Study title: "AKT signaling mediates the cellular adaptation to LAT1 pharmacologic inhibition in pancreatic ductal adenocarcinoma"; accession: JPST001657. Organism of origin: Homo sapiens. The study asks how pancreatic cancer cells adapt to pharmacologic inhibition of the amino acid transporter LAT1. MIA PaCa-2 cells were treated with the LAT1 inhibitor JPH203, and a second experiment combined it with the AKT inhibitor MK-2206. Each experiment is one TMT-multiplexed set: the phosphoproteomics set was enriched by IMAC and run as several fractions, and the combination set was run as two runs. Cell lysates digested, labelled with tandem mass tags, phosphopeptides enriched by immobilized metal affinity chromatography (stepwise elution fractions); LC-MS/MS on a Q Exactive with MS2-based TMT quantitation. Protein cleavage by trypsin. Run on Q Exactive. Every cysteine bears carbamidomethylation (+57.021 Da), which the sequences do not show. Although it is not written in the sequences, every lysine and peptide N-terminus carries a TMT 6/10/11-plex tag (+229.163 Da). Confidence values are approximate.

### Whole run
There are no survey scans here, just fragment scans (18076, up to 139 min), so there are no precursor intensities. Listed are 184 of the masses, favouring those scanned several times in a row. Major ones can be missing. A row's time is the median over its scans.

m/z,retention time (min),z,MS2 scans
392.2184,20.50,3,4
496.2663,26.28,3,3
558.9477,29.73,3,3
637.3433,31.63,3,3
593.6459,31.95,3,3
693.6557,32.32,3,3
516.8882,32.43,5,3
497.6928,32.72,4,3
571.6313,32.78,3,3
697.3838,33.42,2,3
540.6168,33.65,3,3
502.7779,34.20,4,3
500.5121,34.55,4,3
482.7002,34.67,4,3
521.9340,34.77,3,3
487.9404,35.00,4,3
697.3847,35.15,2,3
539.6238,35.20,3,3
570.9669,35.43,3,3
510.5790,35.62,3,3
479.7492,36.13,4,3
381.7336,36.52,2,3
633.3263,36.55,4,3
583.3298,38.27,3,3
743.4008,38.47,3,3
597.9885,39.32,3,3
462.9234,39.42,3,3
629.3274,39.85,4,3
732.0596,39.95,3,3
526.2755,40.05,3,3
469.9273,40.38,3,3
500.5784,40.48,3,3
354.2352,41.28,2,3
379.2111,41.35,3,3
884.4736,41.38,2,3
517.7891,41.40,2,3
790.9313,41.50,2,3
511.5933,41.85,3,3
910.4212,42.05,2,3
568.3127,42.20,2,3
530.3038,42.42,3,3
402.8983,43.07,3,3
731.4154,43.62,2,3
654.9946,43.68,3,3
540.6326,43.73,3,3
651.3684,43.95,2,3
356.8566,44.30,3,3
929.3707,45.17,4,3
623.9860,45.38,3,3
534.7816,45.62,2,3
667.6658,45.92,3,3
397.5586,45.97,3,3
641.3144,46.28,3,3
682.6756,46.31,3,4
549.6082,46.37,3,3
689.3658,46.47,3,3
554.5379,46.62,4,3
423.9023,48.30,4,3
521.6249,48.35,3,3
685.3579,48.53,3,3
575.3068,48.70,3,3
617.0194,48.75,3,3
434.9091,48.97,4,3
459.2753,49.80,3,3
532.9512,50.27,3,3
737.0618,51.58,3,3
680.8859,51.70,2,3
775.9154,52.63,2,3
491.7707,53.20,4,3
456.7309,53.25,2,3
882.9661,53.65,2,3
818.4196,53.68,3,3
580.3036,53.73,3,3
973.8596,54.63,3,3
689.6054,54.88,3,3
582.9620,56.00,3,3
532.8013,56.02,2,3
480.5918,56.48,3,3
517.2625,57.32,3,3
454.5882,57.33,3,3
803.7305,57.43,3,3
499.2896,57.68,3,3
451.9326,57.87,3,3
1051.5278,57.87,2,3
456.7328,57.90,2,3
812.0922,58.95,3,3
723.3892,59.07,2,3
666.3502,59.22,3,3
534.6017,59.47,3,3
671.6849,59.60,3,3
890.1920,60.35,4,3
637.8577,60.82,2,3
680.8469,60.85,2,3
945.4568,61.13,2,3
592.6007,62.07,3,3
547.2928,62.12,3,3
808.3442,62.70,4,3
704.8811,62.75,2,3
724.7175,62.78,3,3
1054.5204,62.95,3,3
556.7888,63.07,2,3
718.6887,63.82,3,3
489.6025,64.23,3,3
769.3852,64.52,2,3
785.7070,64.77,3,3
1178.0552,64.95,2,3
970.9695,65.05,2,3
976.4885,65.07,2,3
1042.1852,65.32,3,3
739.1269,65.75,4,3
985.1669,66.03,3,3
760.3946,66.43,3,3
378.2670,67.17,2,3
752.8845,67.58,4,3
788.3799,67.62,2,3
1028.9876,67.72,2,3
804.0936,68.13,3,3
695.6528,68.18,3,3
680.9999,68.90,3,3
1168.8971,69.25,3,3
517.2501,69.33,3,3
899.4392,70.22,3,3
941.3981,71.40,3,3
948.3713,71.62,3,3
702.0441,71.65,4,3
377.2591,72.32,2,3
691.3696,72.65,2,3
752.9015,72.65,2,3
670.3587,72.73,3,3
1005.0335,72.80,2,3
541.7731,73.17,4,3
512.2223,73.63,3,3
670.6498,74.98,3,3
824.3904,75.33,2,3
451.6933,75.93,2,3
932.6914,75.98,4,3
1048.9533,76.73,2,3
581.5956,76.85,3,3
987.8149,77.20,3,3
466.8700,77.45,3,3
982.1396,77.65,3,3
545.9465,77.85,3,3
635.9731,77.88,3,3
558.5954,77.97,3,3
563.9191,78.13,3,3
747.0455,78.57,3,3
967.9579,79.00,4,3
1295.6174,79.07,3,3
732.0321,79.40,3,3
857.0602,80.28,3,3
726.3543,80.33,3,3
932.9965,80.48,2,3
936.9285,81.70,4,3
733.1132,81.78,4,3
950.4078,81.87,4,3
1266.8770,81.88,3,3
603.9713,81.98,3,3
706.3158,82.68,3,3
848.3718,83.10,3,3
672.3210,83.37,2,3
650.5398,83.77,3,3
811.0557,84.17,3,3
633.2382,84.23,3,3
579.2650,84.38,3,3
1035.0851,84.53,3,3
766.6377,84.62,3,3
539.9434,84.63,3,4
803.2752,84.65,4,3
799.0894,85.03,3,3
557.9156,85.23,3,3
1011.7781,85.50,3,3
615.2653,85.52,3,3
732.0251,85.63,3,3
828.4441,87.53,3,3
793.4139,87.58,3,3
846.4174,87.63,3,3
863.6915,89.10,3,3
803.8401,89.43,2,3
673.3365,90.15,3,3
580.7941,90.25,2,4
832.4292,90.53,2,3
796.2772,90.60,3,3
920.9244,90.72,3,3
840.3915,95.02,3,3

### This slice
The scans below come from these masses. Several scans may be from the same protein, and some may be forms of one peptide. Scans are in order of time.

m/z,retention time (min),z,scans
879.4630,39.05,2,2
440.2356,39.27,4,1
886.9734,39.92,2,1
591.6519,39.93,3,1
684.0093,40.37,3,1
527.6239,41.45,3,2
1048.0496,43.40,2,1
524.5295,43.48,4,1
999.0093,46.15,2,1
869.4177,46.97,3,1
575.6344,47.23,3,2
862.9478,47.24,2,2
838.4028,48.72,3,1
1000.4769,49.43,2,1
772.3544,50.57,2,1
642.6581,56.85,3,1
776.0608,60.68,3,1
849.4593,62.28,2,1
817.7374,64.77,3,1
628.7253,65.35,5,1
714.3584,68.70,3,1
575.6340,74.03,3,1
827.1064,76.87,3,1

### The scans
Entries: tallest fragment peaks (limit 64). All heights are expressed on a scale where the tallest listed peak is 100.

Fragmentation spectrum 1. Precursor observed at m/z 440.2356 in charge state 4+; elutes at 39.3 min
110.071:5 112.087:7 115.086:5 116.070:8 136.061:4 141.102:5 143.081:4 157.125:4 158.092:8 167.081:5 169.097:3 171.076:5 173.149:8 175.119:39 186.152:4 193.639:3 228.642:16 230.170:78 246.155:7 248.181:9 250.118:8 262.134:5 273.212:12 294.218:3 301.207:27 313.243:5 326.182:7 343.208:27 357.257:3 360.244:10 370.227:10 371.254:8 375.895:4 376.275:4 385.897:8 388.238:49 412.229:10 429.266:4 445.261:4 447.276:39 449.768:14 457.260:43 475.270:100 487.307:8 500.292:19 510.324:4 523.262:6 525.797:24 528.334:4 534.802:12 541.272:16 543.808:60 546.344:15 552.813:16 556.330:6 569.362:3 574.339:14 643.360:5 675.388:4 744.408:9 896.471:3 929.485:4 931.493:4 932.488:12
Best candidate: ASSVSTKES[Phospho]PAR
How sure: 99%
Source protein: Treacle protein (TCOF1, Q13428)
Matched peaks:
mz,ion
112.09,imm. R-NH3
141.10,int(PA-CO)
158.09,y1-NH3
169.10,int(PA)
175.12,y1
230.17,intact tag
246.16,y2
273.21,a1
301.21,b1
326.18,y3-NH3
343.21,y3
360.24,a2
370.23,b2-H2O
388.24,b2
412.23,y4-H3PO4
447.28,a3
449.77,y6-H3PO4^2
457.26,b3-H2O
475.27,b3
487.31,int(KE)
500.29,y7-H3PO4^2
541.27,y5-H3PO4
543.81,y8-H3PO4^2
546.34,a4
556.33,b4-H2O
574.34,b4
643.36,b5-H2O
675.39,int(STKE)
744.41,b6-H2O

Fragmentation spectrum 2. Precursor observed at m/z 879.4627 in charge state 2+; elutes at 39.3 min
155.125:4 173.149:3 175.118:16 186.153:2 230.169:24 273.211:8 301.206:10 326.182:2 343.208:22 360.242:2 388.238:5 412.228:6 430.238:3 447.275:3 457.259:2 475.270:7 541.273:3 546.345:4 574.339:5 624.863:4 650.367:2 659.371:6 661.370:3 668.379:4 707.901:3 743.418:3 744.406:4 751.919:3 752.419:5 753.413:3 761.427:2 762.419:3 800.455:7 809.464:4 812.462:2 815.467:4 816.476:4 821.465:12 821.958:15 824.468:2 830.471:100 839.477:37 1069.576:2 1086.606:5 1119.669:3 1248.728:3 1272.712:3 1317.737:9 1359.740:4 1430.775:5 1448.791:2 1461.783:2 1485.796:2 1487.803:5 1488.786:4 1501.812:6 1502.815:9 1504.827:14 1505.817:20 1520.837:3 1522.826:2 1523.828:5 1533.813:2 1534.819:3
Same neutral mass as scan 1, at another charge and at about the same time. The peaks in common include scan 1's b1, b2, b3, b4, y1 and y3.
Best candidate: ASSVSTKES[Phospho]PAR
How sure: 99%
Source protein: Treacle protein (TCOF1, Q13428)
Matched peaks:
mz,ion
175.12,y1
230.17,intact tag
273.21,a1
301.21,b1
326.18,y3-NH3
343.21,y3
360.24,a2
388.24,b2
412.23,y4-H3PO4
447.28,a3
457.26,b3-H2O
475.27,b3
541.27,y5-H3PO4
546.35,a4
574.34,b4
624.86,b8^2
659.37,b9-H3PO4^2
661.37,b5
707.90,b10-H3PO4^2
743.42,b11-H3PO4^2
744.41,b6-H2O
762.42,b6
830.47,parent-H3PO4^2
1086.61,y8-H3PO4
1119.67,b7
1248.73,b8
1272.71,y10-H3PO4
1317.74,b9-H3PO4
1359.74,y11-H3PO4

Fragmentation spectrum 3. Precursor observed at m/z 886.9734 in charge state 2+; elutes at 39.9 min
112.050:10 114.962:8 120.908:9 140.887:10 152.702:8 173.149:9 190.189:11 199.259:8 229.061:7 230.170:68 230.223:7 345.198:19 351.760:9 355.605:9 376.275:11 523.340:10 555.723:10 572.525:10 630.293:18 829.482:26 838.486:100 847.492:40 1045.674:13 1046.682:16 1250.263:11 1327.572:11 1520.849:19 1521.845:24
Best candidate: DSES[Phospho]PSQKK
How sure: 80%
Could also be: DS[Phospho]ESPSQKK, probability 10%
These differ only in where the modification sits.
Source protein: Treacle protein (TCOF1, Q13428)
Matched peaks (first sequence):
mz,ion
230.17,intact tag
345.20,b1
376.28,y1
523.34,y5^2
630.29,b4-H3PO4
1045.67,y5
1046.68,y5 isotope

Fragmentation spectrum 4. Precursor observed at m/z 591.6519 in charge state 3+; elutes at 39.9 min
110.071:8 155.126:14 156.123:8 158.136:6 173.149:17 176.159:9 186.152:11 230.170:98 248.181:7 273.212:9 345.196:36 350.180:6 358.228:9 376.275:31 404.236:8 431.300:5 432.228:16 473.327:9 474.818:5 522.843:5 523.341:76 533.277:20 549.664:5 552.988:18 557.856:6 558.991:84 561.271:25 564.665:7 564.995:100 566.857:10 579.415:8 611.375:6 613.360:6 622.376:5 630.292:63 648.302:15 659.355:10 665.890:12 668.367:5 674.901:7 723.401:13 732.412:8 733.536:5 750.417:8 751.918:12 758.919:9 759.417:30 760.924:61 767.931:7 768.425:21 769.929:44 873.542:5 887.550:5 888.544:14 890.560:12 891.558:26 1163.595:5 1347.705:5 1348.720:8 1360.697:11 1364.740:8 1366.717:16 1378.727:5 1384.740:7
Best candidate: DSES[Phospho]PSQKK
How sure: 98%
Source protein: Treacle protein (TCOF1, Q13428)
Matched peaks:
mz,ion
230.17,intact tag
345.20,b1
376.28,y1
404.24,a2
431.30,y3^2
432.23,b2
474.82,y4^2
523.34,y5^2
533.28,a3
557.86,y6-H3PO4^2
558.99,parent-H3PO4^3
561.27,b3
622.38,y7-H3PO4^2
630.29,b4-H3PO4
665.89,y8-H3PO4^2
733.54,y2

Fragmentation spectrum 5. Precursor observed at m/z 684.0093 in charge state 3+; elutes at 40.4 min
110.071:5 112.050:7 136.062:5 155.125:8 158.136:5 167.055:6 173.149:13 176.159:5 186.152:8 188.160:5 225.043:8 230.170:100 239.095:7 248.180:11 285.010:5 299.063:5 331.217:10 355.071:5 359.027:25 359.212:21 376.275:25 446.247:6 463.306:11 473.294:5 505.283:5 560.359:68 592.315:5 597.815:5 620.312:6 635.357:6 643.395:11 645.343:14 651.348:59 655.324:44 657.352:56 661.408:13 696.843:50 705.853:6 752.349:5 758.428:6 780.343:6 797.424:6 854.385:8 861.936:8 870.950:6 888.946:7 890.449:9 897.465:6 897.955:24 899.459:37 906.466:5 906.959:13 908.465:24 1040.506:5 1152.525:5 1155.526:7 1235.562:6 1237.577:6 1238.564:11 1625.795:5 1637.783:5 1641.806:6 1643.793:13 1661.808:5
Best candidate: ESSSCGKDT[Phospho]PSK
How sure: 98%
Source protein: mRNA cap guanine-N(7) methyltransferase (RNMT, O43148)
Matched peaks:
mz,ion
230.17,intact tag
331.22,a1
359.21,b1
376.28,y1
446.25,b2
463.31,y2
505.28,a3
560.36,y3
592.32,a4
597.82,b7^2
620.31,b4
643.40,y4-H3PO4
651.35,parent-H3PO4^3
655.32,b8^2
696.84,b9-H3PO4^2
758.43,y5-H3PO4
780.34,b5
797.42,y11-H3PO4^2

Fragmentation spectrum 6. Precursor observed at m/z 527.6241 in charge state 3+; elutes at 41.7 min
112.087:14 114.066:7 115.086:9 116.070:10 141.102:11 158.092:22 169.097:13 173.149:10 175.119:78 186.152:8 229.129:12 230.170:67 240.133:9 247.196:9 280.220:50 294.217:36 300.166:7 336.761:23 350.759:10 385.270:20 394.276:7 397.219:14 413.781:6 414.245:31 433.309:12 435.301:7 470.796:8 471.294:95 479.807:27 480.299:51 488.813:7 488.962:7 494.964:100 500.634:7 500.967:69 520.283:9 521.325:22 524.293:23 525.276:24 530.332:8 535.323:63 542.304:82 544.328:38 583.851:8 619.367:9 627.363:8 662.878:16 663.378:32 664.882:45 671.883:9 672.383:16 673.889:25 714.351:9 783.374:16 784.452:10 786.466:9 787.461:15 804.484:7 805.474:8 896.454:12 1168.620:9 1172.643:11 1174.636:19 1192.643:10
Best candidate: KLS[Phospho]GDQPAAR
How sure: 99%
Source protein: Treacle protein (TCOF1, Q13428)
Matched peaks:
mz,ion
112.09,imm. R-NH3
141.10,int(PA-CO)
158.09,y1-NH3
169.10,int(PA)
175.12,y1
229.13,y2-NH3
230.17,intact tag
240.13,int(PAA)
294.22,b1^2
300.17,y3-NH3
350.76,b2^2
385.27,b3-H3PO4^2
397.22,y4-NH3
413.78,b4-H3PO4^2
414.25,y4
471.29,b5-H3PO4^2
494.96,parent-H3PO4^3
520.28,b5^2
525.28,y5-NH3
535.32,b6-H3PO4^2
542.30,y5
583.85,b7-H3PO4^2
619.37,b8-H3PO4^2
714.35,y7
783.37,y8-H3PO4
896.45,y9-H3PO4

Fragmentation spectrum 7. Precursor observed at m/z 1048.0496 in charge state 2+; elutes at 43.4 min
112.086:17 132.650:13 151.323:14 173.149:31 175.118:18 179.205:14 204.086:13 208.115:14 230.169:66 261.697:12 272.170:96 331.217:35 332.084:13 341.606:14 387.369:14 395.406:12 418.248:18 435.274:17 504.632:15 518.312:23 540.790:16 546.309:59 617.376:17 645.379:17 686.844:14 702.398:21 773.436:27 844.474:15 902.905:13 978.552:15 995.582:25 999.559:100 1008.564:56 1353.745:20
Best candidate: TSQVGAASAPAKES[Phospho]PR
How sure: 98%
Source protein: Treacle protein (TCOF1, Q13428)
Matched peaks:
mz,ion
112.09,imm. R-NH3
175.12,y1
230.17,intact tag
272.17,y2
331.22,b1
418.25,b2
518.31,a3
546.31,b3
645.38,b4
702.40,b5
773.44,b6
844.47,b7
995.58,y7-H3PO4

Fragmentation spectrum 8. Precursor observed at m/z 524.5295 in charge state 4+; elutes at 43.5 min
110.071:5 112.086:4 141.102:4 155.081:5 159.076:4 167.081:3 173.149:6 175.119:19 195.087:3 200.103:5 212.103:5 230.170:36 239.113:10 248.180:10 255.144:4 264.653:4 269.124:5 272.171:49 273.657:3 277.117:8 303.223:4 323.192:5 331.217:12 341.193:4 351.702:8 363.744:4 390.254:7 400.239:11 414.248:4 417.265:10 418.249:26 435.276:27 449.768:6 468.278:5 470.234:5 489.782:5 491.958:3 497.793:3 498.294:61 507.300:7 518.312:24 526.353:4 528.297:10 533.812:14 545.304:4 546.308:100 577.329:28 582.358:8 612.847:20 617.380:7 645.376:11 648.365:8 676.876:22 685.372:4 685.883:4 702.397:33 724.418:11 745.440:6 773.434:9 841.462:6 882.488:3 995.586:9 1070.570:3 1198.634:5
The same neutral mass as scan 7, at another charge and at about the same time. The peaks in common include that scan's b1, b2, b3, b4, b5, b6, y1 and y2.
Best candidate: TSQVGAASAPAKES[Phospho]PR
How sure: 99%
Source protein: Treacle protein (TCOF1, Q13428)
Matched peaks:
mz,ion
112.09,imm. R-NH3
159.08,int(AS)
175.12,y1
200.10,int(GAA)
230.17,intact tag
255.14,y2-NH3
272.17,y2
303.22,a1
331.22,b1
341.19,y3-H3PO4
390.25,a2
400.24,b2-H2O
414.25,y5-H3PO4^2
418.25,b2
449.77,y6-H3PO4^2
470.23,y4-H3PO4
498.29,y7-H3PO4^2
518.31,a3
526.35,int(PAK)
528.30,b3-H2O
533.81,y8-H3PO4^2
546.31,b3
577.33,y9-H3PO4^2
612.85,y10-H3PO4^2
617.38,a4
645.38,b4
648.37,y11-H3PO4^2
676.88,y12-H3PO4^2
685.37,b5-NH3
702.40,b5
745.44,a6
773.43,b6
995.59,y7-H3PO4

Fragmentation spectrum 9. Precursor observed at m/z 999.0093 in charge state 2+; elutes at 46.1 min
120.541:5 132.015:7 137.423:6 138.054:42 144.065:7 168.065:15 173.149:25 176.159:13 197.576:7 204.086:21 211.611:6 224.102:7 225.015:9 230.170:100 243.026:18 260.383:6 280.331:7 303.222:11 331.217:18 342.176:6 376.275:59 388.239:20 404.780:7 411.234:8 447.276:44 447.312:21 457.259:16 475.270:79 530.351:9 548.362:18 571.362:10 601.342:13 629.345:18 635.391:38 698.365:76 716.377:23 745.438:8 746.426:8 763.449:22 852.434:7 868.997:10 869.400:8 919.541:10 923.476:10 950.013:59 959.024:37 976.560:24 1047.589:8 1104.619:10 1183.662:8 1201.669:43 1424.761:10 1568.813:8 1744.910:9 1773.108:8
Best candidate: TGSPGS[Phospho]PGAGGVQSTAK
How sure: 99%
Source protein: Cytoplasmic dynein 1 light intermediate chain 2 (DYNC1LI2, O43237)
Matched peaks:
mz,ion
230.17,intact tag
303.22,a1
331.22,b1
342.18,int(GGVQ)
376.28,y1
388.24,b2
447.28,a3
447.31,y2
457.26,b3-H2O
475.27,b3
530.35,y3-H2O
548.36,y3
601.34,y11^2
629.35,b5
635.39,y4
698.37,b6-H3PO4
745.44,y5-H2O
746.43,y5-NH3
763.45,y5
852.43,b8-H3PO4
919.54,y7
923.48,b9-H3PO4
950.01,parent-H3PO4^2
976.56,y8
1047.59,y9
1104.62,y10
1183.66,y11-H2O
1201.67,y11
1424.76,y14-H3PO4
1568.81,y16-H3PO4

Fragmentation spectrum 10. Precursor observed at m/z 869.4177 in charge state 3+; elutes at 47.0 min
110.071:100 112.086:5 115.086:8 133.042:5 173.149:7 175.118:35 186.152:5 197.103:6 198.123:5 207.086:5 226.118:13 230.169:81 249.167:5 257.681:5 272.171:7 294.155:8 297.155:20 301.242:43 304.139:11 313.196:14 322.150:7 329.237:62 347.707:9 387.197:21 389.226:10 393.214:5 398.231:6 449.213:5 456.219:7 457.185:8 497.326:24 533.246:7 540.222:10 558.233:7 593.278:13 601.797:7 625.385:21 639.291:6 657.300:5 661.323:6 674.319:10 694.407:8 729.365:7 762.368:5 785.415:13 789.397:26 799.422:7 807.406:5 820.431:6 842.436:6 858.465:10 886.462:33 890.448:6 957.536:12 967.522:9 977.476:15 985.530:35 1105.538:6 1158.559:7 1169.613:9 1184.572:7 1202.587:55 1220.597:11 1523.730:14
Best candidate: VPAQCTVPSHPQSTPVHS[Phospho]PDR
How sure: 99%
Source protein: DNA helicase MCM9 (MCM9, Q9NXL9)
Matched peaks:
mz,ion
110.07,imm. H
112.09,imm. R-NH3
133.04,imm. C(cam)
175.12,y1
198.12,int(PQ-CO)
226.12,int(PQ)
230.17,intact tag
297.16,int(PAQ)
301.24,a1
304.14,int(PSH-H2O)
322.15,int(PSH)
329.24,b1
387.20,y3
456.22,y4-H3PO4
457.19,int(PAQC)
497.33,b3
558.23,int(PAQCT)
593.28,y5-H3PO4
601.80,y11-H3PO4^2
625.39,b4
657.30,int(PAQCTV)
762.37,y14-H3PO4^2
785.42,b5
789.40,y7-H3PO4
858.47,a6
886.46,b6
890.45,y8-H3PO4
957.54,a7
967.52,b7-H2O
977.48,y9-H3PO4
985.53,b7
1105.54,y10-H3PO4
1169.61,b9
1202.59,y11-H3PO4
1523.73,y14-H3PO4

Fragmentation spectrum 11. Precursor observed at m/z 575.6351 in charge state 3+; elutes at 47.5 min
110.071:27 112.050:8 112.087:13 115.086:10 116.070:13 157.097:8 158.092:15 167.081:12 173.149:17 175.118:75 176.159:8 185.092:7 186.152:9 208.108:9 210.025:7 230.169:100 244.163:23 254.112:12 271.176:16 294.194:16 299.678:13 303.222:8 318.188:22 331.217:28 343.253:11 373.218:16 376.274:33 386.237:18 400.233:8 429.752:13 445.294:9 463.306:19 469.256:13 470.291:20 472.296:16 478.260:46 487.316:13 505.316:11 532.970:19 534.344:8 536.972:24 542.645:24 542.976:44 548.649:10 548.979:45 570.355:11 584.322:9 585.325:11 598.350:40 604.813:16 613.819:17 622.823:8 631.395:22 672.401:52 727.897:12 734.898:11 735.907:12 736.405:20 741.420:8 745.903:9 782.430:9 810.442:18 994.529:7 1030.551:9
Best candidate: TRQPSSS[Phospho]PSSIIR
How sure: 95%
Could also be: TRQPSS[Phospho]SPSSIIR, probability 5%
These differ only in where the modification sits.
Source protein: Protein FAM117B (FAM117B, Q6P1L5)
Matched peaks (first sequence):
mz,ion
112.09,imm. R-NH3
158.09,y1-NH3
175.12,y1
230.17,intact tag
244.16,b2^2
271.18,y2-NH3
299.68,b3-NH3^2
303.22,a1
331.22,b1
400.23,b5^2
470.29,b2-NH3
478.26,b7-H3PO4^2
487.32,b2
542.98,parent-H3PO4^3
598.35,b3-NH3
613.82,b10-H3PO4^2
672.40,y6
741.42,y7-H3PO4
782.43,b5-NH3

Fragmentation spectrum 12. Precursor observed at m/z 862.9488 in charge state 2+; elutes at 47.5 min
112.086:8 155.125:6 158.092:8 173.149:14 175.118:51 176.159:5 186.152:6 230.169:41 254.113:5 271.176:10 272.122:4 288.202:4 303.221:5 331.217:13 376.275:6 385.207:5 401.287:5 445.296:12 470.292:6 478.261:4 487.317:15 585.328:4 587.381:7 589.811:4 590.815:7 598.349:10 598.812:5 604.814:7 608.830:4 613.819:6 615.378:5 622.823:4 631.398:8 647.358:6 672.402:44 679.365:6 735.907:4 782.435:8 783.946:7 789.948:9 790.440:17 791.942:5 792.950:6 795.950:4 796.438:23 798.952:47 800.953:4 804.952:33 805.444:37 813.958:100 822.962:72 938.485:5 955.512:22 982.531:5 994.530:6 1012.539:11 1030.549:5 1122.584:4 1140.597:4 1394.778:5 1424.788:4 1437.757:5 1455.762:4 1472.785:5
The same neutral mass as scan 11, in a different charge state and at about the same time. The peaks in common include scan 11's b1, b2, y1 and y6.
Best candidate: TRQPSSS[Phospho]PSSIIR
How sure: 90%
Source protein: Protein FAM117B (FAM117B, Q6P1L5)
Matched peaks:
mz,ion
112.09,imm. R-NH3
158.09,y1-NH3
175.12,y1
230.17,intact tag
254.11,int(PSS-H2O)
271.18,y2-NH3
272.12,int(PSS)
288.20,y2
303.22,a1
331.22,b1
385.21,int(PSSI)
401.29,y3
470.29,b2-NH3
478.26,b7-H3PO4^2
487.32,b2
587.38,a3
598.35,b3-NH3
613.82,b10-H3PO4^2
615.38,b3
672.40,y6
782.44,b5-NH3
813.96,parent-H3PO4^2
955.51,b7-H3PO4
1012.54,y10-H3PO4
1140.60,y11-H3PO4

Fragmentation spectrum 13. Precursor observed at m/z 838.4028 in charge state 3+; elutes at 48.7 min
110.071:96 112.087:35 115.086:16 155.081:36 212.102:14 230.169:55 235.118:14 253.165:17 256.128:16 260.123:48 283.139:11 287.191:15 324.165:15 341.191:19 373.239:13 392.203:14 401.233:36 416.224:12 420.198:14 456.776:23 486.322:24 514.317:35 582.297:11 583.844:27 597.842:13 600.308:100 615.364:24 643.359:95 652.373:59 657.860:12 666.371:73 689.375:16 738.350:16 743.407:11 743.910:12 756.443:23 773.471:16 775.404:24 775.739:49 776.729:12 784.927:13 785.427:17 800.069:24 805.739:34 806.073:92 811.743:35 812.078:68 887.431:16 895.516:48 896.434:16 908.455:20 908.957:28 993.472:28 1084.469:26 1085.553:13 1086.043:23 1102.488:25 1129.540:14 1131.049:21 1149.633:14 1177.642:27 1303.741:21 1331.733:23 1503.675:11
Best candidate: GNLELRPGGAHPGTCS[Phospho]PSRPGS
How sure: 75%
Could also be: GNLELRPGGAHPGT[Phospho]CSPSRPGS, probability 20%
These differ only in where the modification sits.
Source protein: CDK5 regulatory subunit-associated protein 2 (CDK5RAP2, Q96SN8)
Matched peaks (first sequence):
mz,ion
110.07,imm. H
112.09,imm. R-NH3
155.08,int(PG)
212.10,int(PGG)
230.17,intact tag
235.12,int(HP)
256.13,int(PGT)
260.12,y3
283.14,int(PGGA)
287.19,b1
341.19,int(PSR)
373.24,a2
401.23,b2
416.22,y4
420.20,int(PGGAH)
456.78,b6^2
486.32,a3
514.32,b3
582.30,y6-H2O
597.84,b10^2
600.31,y6
615.36,a4
643.36,b4
657.86,b11-NH3^2
666.37,b11^2
743.41,b13^2
743.91,b13^2 isotope
756.44,b5
784.93,b14-H2O^2
785.43,b14-H2O^2 isotope
805.74,parent-H3PO4^3
806.07,parent-H3PO4^3 isotope
895.52,b6-NH3
908.46,b16-H3PO4^2
908.96,b16-H3PO4^2 isotope
1177.64,b10-NH3
1303.74,a11
1331.73,b11
1503.68,y16-H3PO4

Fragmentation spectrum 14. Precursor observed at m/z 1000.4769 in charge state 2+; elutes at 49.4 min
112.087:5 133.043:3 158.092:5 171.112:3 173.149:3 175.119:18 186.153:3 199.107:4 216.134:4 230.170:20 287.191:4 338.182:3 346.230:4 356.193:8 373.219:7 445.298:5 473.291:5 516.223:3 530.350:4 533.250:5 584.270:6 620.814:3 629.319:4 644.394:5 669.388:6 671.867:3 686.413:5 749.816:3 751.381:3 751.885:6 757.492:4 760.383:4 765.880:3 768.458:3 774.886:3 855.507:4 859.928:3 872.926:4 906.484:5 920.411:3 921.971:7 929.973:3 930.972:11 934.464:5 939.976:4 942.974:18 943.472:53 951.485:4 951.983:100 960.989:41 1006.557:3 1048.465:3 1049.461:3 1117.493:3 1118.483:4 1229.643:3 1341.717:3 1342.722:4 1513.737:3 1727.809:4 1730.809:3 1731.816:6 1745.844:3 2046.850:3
Best candidate: GSVGRVS[Phospho]QCNLCPTR
How sure: 99%
Source protein: SPATS2-like protein (SPATS2L, Q9NUQ6)
Matched peaks:
mz,ion
112.09,imm. R-NH3
133.04,imm. C(cam)
158.09,y1-NH3
175.12,y1
230.17,intact tag
287.19,b1
346.23,a2
356.19,y3-NH3
373.22,y3
445.30,a3
473.29,b3
516.22,y4-NH3
533.25,y4
669.39,b5-NH3
686.41,b5
760.38,y6
768.46,b6-NH3
920.41,y7
934.46,b7-H2O
951.49,parent-H3PO4^2
1048.47,y8
1049.46,y8 isotope
1117.49,y9-H3PO4

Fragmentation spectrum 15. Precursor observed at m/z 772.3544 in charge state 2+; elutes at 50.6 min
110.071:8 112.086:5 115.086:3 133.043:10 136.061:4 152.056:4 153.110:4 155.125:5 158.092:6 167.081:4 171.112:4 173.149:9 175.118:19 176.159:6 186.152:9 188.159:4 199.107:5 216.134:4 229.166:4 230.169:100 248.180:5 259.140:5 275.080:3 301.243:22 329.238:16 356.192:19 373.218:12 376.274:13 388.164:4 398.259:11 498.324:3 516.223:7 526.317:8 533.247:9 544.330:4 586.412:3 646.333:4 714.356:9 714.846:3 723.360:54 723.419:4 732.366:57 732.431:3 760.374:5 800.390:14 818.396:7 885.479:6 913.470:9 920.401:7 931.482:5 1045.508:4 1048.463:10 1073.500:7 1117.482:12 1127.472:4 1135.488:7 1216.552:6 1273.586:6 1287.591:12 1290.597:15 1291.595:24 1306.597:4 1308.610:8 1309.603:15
Relative to scan 14, the neutral mass is about 456.24 Da lighter. The peaks in common include scan 14's y1, y3, y4, y6, y7 and y8.
Best candidate: VS[Phospho]QCNLCPTR
How sure: 99%
Source protein: SPATS2-like protein (SPATS2L, Q9NUQ6)
Matched peaks:
mz,ion
112.09,imm. R-NH3
133.04,imm. C(cam)
158.09,y1-NH3
175.12,y1
230.17,intact tag
259.14,y2-NH3
301.24,a1
329.24,b1
356.19,y3-NH3
373.22,y3
388.16,int(CNL)
398.26,b2-H3PO4
516.22,y4-NH3
526.32,b3-H3PO4
533.25,y4
646.33,y5
723.36,parent-H3PO4^2
760.37,y6
800.39,b5-H3PO4
913.47,b6-H3PO4
920.40,y7
1048.46,y8
1073.50,b7-H3PO4
1117.48,y9-H3PO4

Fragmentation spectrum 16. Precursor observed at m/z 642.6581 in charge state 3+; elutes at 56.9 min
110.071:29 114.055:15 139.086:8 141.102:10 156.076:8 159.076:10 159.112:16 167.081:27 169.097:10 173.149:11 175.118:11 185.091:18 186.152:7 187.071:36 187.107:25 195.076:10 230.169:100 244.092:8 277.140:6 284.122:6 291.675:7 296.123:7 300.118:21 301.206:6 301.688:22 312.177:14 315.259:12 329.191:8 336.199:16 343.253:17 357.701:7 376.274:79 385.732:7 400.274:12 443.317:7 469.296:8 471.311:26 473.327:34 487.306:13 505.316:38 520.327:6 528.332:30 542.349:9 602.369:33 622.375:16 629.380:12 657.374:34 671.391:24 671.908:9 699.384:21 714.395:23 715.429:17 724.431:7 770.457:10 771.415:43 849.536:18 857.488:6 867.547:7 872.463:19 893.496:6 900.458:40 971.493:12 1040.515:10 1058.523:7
Best candidate: LGAGEGGEASVS[Phospho]PEK
How sure: 99%
Source protein: Treacle protein (TCOF1, Q13428)
Matched peaks:
mz,ion
159.08,int(AS)
159.11,int(SV-CO)
169.10,int(SV-H2O)
187.07,int(GE)
187.11,int(SV)
230.17,intact tag
244.09,int(GEG)
301.69,y3^2
315.26,a1
336.20,y4-H3PO4^2
343.25,b1
376.27,y1
385.73,y5-H3PO4^2
400.27,b2
443.32,a3
471.31,b3
487.31,y2-H2O
505.32,y2
528.33,b4
602.37,y3
629.38,a5
657.37,b5
671.39,y4-H3PO4
714.40,b6
770.46,y5-H3PO4
771.42,b7
857.49,y6-H3PO4
872.46,a8
900.46,b8
971.49,b9
1040.52,b10-H2O
1058.52,b10

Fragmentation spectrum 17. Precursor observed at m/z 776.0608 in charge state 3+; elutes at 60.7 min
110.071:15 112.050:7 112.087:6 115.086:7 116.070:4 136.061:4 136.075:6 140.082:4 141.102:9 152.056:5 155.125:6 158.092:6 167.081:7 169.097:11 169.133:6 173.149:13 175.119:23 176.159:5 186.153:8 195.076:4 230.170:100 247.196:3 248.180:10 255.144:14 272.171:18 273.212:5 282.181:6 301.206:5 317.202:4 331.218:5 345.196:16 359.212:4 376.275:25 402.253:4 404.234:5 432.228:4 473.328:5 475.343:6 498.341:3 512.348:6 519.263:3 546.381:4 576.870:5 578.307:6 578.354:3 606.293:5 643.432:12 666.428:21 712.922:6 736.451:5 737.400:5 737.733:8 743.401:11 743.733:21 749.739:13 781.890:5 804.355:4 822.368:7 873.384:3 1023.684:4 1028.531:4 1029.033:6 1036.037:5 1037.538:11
Best candidate: DSSSTDS[Phospho]ANEKPALIPR
How sure: 55%
Could also be: DSSST[Phospho]DSANEKPALIPR, probability 40%
These differ only in where the modification sits.
Source protein: SPATS2-like protein (SPATS2L, Q9NUQ6)
Matched peaks (first sequence):
mz,ion
112.09,imm. R-NH3
158.09,y1-NH3
175.12,y1
230.17,intact tag
255.14,y2-NH3
272.17,y2
282.18,int(PAL)
317.20,a1
345.20,b1
404.23,a2
432.23,b2
498.34,y4
512.35,y7^2
519.26,b3
576.87,y8^2
606.29,b4
666.43,y6
743.40,parent-H3PO4^3
743.73,parent-H3PO4^3 isotope
781.89,b11-H3PO4^2
804.36,b6-H2O
822.37,b6
1023.68,y7

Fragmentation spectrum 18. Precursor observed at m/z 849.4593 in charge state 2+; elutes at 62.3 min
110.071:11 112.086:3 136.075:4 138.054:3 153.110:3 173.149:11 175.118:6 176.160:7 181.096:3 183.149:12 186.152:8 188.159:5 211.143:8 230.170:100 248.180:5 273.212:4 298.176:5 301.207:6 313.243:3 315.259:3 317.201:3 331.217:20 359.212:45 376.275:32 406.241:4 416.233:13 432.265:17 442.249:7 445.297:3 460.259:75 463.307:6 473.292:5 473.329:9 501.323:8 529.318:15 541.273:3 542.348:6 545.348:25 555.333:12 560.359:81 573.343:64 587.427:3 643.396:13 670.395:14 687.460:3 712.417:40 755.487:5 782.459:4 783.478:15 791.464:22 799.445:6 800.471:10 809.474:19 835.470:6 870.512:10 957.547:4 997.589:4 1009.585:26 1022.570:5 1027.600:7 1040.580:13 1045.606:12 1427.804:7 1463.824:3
Best candidate: ETLPISST[Phospho]PSK
How sure: 98%
Source protein: Forkhead box protein M1 (FOXM1, Q08050)
Matched peaks:
mz,ion
183.15,int(LP-CO)
211.14,int(LP)
230.17,intact tag
298.18,int(PIS)
331.22,a1
359.21,b1
376.28,y1
432.27,a2
442.25,b2-H2O
445.30,y2-H2O
460.26,b2
463.31,y2
542.35,y3-H2O
545.35,a3
555.33,b3-H2O
560.36,y3
573.34,b3
643.40,y4-H3PO4
670.40,b4
755.49,a5
783.48,b5
800.47,parent-H3PO4^2
870.51,b6
957.55,b7
1027.60,y8-H3PO4
1040.58,b8-H3PO4

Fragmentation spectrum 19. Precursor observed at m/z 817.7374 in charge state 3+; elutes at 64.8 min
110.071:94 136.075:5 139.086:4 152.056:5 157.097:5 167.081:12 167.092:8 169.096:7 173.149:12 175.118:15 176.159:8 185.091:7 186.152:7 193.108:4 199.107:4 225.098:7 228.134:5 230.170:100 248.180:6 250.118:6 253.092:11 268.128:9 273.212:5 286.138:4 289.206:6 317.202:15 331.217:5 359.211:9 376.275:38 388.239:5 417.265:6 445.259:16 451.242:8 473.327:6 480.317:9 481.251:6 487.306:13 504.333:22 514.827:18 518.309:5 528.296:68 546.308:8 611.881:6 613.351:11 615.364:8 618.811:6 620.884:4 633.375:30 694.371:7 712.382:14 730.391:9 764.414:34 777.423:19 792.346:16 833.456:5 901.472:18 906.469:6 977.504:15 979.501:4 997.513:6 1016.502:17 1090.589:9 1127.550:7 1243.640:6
Best candidate: SQTPS[Phospho]PSTLNIDHMEQK
How sure: 30%
Could also be: SQTPSPS[Phospho]TLNIDHMEQK, probability 25%; SQT[Phospho]PSPSTLNIDHMEQK, probability 25%; SQTPSPST[Phospho]LNIDHMEQK, probability 15%
These differ only in where the modification sits.
Source protein: Ral GTPase-activating protein subunit alpha-1 (RALGAPA1, Q6GYQ0)
Matched peaks (first sequence):
mz,ion
110.07,imm. H
157.10,int(PS-CO)
167.08,int(PS-H2O)
185.09,int(PS)
199.11,int(TP)
225.10,int(DH-CO)
228.13,int(LN)
230.17,intact tag
253.09,int(DH)
268.13,int(PST-H2O)
286.14,int(PST)
289.21,a1
317.20,b1
376.28,y1
417.27,a2
445.26,b2
451.24,y5^2
487.31,y2-NH3
504.33,y2
518.31,a3
528.30,b3-H2O
546.31,b3
615.36,y3-H2O
633.38,y3
712.38,b5-H3PO4
764.41,y4
792.35,b5-H2O
901.47,y5
997.51,b8-H3PO4
1016.50,y6

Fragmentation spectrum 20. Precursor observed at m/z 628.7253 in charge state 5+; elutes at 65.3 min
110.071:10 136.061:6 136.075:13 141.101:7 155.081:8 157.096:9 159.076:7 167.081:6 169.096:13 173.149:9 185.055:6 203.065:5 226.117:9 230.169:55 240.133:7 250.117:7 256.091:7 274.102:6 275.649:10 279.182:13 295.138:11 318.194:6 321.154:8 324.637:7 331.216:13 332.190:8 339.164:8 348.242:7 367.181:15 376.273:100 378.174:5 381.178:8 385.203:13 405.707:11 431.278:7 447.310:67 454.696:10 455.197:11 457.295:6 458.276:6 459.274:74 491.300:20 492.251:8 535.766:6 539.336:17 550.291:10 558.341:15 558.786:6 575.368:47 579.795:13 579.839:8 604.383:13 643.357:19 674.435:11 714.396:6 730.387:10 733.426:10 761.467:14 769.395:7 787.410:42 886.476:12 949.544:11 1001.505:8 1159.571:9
Best candidate: TQPSSGVDSAVGTLPATS[Phospho]PQSTSVQAK
How sure: 40%
Could also be: TQPSSGVDS[Phospho]AVGTLPATSPQSTSVQAK, probability 35%; TQPSSGVDSAVGT[Phospho]LPATSPQSTSVQAK, probability 10%; TQPSSGVDSAVGTLPAT[Phospho]SPQSTSVQAK, probability 10%
These differ only in where the modification sits.
Source protein: Treacle protein (TCOF1, Q13428)
Matched peaks (first sequence):
mz,ion
141.10,int(PA-CO)
157.10,int(GV)
159.08,int(SA)
169.10,int(PA)
185.06,int(DS-H2O)
203.07,int(DS)
226.12,int(QP)
230.17,intact tag
256.09,int(DSA-H2O)
274.10,int(DSA)
331.22,b1
376.27,y1
431.28,a2
447.31,y2
459.27,b2
558.34,y3-NH3
575.37,y3
643.36,b4
674.44,y4
730.39,b5
761.47,y5
769.40,b6-H2O
787.41,b6
886.48,b7
949.54,y7
1001.51,b8
1159.57,b10

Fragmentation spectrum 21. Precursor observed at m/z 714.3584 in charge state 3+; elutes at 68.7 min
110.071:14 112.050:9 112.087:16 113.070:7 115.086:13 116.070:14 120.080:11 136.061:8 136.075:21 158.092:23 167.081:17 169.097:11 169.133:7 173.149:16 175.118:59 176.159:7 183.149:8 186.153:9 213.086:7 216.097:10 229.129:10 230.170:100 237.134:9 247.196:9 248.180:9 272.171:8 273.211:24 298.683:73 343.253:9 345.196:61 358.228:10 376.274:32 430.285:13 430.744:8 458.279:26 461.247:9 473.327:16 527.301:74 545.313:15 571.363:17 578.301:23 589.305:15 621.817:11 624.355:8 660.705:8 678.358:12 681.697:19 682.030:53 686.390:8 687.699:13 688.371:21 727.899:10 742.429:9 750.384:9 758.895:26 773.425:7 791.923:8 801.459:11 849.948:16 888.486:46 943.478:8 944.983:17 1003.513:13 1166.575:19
Best candidate: DLS[Phospho]PPRYDSLVQSQAR
How sure: 99%
Source protein: CDK5 regulatory subunit-associated protein 2 (CDK5RAP2, Q96SN8)
Matched peaks:
mz,ion
112.09,imm. R-NH3
136.08,imm. Y
158.09,y1-NH3
175.12,y1
216.10,int(QS)
229.13,y2-NH3
230.17,intact tag
345.20,b1
430.29,a2
458.28,b2
461.25,y4
527.30,b3-H3PO4
578.30,b8-H3PO4^2
589.31,y5
621.82,b9-H3PO4^2
624.36,b4-H3PO4
678.36,b10-H3PO4^2
681.70,parent-H3PO4^3
688.37,y6
727.90,b11-H3PO4^2
750.38,y13-NH3^2
758.90,y13^2
791.92,b12-H3PO4^2
801.46,y7
849.95,y15-H3PO4^2
888.49,y8
1003.51,y9
1166.58,y10

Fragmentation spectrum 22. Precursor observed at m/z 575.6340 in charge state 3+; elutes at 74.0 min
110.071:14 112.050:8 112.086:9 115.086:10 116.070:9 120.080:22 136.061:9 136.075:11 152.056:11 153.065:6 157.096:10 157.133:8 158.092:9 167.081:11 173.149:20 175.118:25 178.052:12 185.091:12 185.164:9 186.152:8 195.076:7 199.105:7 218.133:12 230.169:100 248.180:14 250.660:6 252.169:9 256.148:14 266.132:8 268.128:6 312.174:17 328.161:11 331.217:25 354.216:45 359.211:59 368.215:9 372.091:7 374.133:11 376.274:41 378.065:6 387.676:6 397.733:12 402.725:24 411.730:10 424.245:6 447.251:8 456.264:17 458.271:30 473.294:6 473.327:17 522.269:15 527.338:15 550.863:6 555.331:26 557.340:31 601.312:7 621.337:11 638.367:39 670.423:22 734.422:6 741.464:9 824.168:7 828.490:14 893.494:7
Best candidate: EPVT[Phospho]PSALVLM[Oxidation]SR
How sure: 95%
Source protein: Aurora kinase B (AURKB, Q96GD4)
Matched peaks:
mz,ion
112.09,imm. R-NH3
158.09,y1-NH3
175.12,y1
230.17,intact tag
331.22,a1
359.21,b1
456.26,b2
458.27,y4-CH4SO
522.27,y4
527.34,a3
555.33,b3
557.34,y5-CH4SO
621.34,y5
638.37,b4-H3PO4
670.42,y6-CH4SO
734.42,y6
741.46,y7-CH4SO
828.49,y8-CH4SO
893.49,b7-H3PO4

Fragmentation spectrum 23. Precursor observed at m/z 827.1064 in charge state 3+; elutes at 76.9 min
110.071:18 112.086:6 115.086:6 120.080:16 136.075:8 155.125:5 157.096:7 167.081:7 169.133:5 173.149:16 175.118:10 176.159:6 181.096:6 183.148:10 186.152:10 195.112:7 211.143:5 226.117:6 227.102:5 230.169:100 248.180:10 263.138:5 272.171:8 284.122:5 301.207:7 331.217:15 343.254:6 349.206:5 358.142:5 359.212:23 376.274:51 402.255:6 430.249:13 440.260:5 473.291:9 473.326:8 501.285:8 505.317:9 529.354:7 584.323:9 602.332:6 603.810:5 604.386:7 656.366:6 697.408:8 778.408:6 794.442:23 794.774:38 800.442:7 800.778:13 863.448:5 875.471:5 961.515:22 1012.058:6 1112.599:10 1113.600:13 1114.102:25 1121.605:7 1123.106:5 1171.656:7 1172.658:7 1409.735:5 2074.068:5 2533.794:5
Best candidate: EAAT[Phospho]LEVERPLPMEVEK
How sure: 90%
Source protein: Hepatoma-derived growth factor (HDGF, P51858)
Matched peaks:
mz,ion
112.09,imm. R-NH3
230.17,intact tag
331.22,a1
358.14,int(PME)
359.21,b1
376.27,y1
402.26,a2
430.25,b2
473.29,a3
501.29,b3
505.32,y2
584.32,b4-H3PO4
604.39,y3
697.41,b5-H3PO4
794.44,parent-H3PO4^3
794.77,parent-H3PO4^3 isotope
961.52,y6
1012.06,y16-H3PO4^2
1171.66,y8
1172.66,y8 isotope

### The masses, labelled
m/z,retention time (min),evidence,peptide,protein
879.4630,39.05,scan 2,ASSVSTKES[Phospho]PAR,TCOF1
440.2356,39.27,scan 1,ASSVSTKES[Phospho]PAR,TCOF1
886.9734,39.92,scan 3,DSES[Phospho]PSQKK (site uncertain),TCOF1
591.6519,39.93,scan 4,DSES[Phospho]PSQKK,TCOF1
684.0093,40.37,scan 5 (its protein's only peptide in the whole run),ESSSCGKDT[Phospho]PSK,RNMT (rests on one peptide)
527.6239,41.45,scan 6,KLS[Phospho]GDQPAAR,TCOF1
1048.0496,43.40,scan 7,TSQVGAASAPAKES[Phospho]PR,TCOF1
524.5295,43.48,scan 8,TSQVGAASAPAKES[Phospho]PR,TCOF1
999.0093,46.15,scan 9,TGSPGS[Phospho]PGAGGVQSTAK,DYNC1LI2
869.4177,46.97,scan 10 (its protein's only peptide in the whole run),VPAQCTVPSHPQSTPVHS[Phospho]PDR,MCM9 (rests on one peptide)
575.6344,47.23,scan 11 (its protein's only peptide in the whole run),TRQPSSS[Phospho]PSSIIR (site uncertain),FAM117B (rests on one peptide)
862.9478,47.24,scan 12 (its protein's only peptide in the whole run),TRQPSSS[Phospho]PSSIIR,FAM117B (rests on one peptide)
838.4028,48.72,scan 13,GNLELRPGGAHPGTCS[Phospho]PSRPGS (site uncertain),CDK5RAP2
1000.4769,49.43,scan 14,GSVGRVS[Phospho]QCNLCPTR,SPATS2L
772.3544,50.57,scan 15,VS[Phospho]QCNLCPTR,SPATS2L
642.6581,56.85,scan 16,LGAGEGGEASVS[Phospho]PEK,TCOF1
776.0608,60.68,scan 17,DSSSTDS[Phospho]ANEKPALIPR (site uncertain),SPATS2L
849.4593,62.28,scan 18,ETLPISST[Phospho]PSK,FOXM1
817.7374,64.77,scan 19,SQTPS[Phospho]PSTLNIDHMEQK (site uncertain),RALGAPA1
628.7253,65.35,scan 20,TQPSSGVDSAVGTLPATS[Phospho]PQSTSVQAK (site uncertain),TCOF1
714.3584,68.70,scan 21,DLS[Phospho]PPRYDSLVQSQAR,CDK5RAP2
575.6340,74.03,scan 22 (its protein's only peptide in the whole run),EPVT[Phospho]PSALVLM[Oxidation]SR,AURKB (rests on one peptide)
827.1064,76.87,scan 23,EAAT[Phospho]LEVERPLPMEVEK,HDGF

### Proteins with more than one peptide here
- Scans 1, 2, 3, 4, 6, 7, 8, 16 and 20: 6 peptides of Treacle protein (TCOF1, Q13428). These scans cover residues 225-236, 368-383, 1094-1120, 1348-1357, 1367-1381 and 1468-1476 of its 1488 residues.
- Scans 13 and 21: 2 peptides of CDK5 regulatory subunit-associated protein 2 (CDK5RAP2, Q96SN8). These scans cover residues 1236-1251 and 1872-1893 of its 1893 residues.
- Scans 14, 15 and 17: 3 peptides of SPATS2-like protein (SPATS2L, Q9NUQ6). These scans cover residues 114-130 and 525-539 of its 558 residues.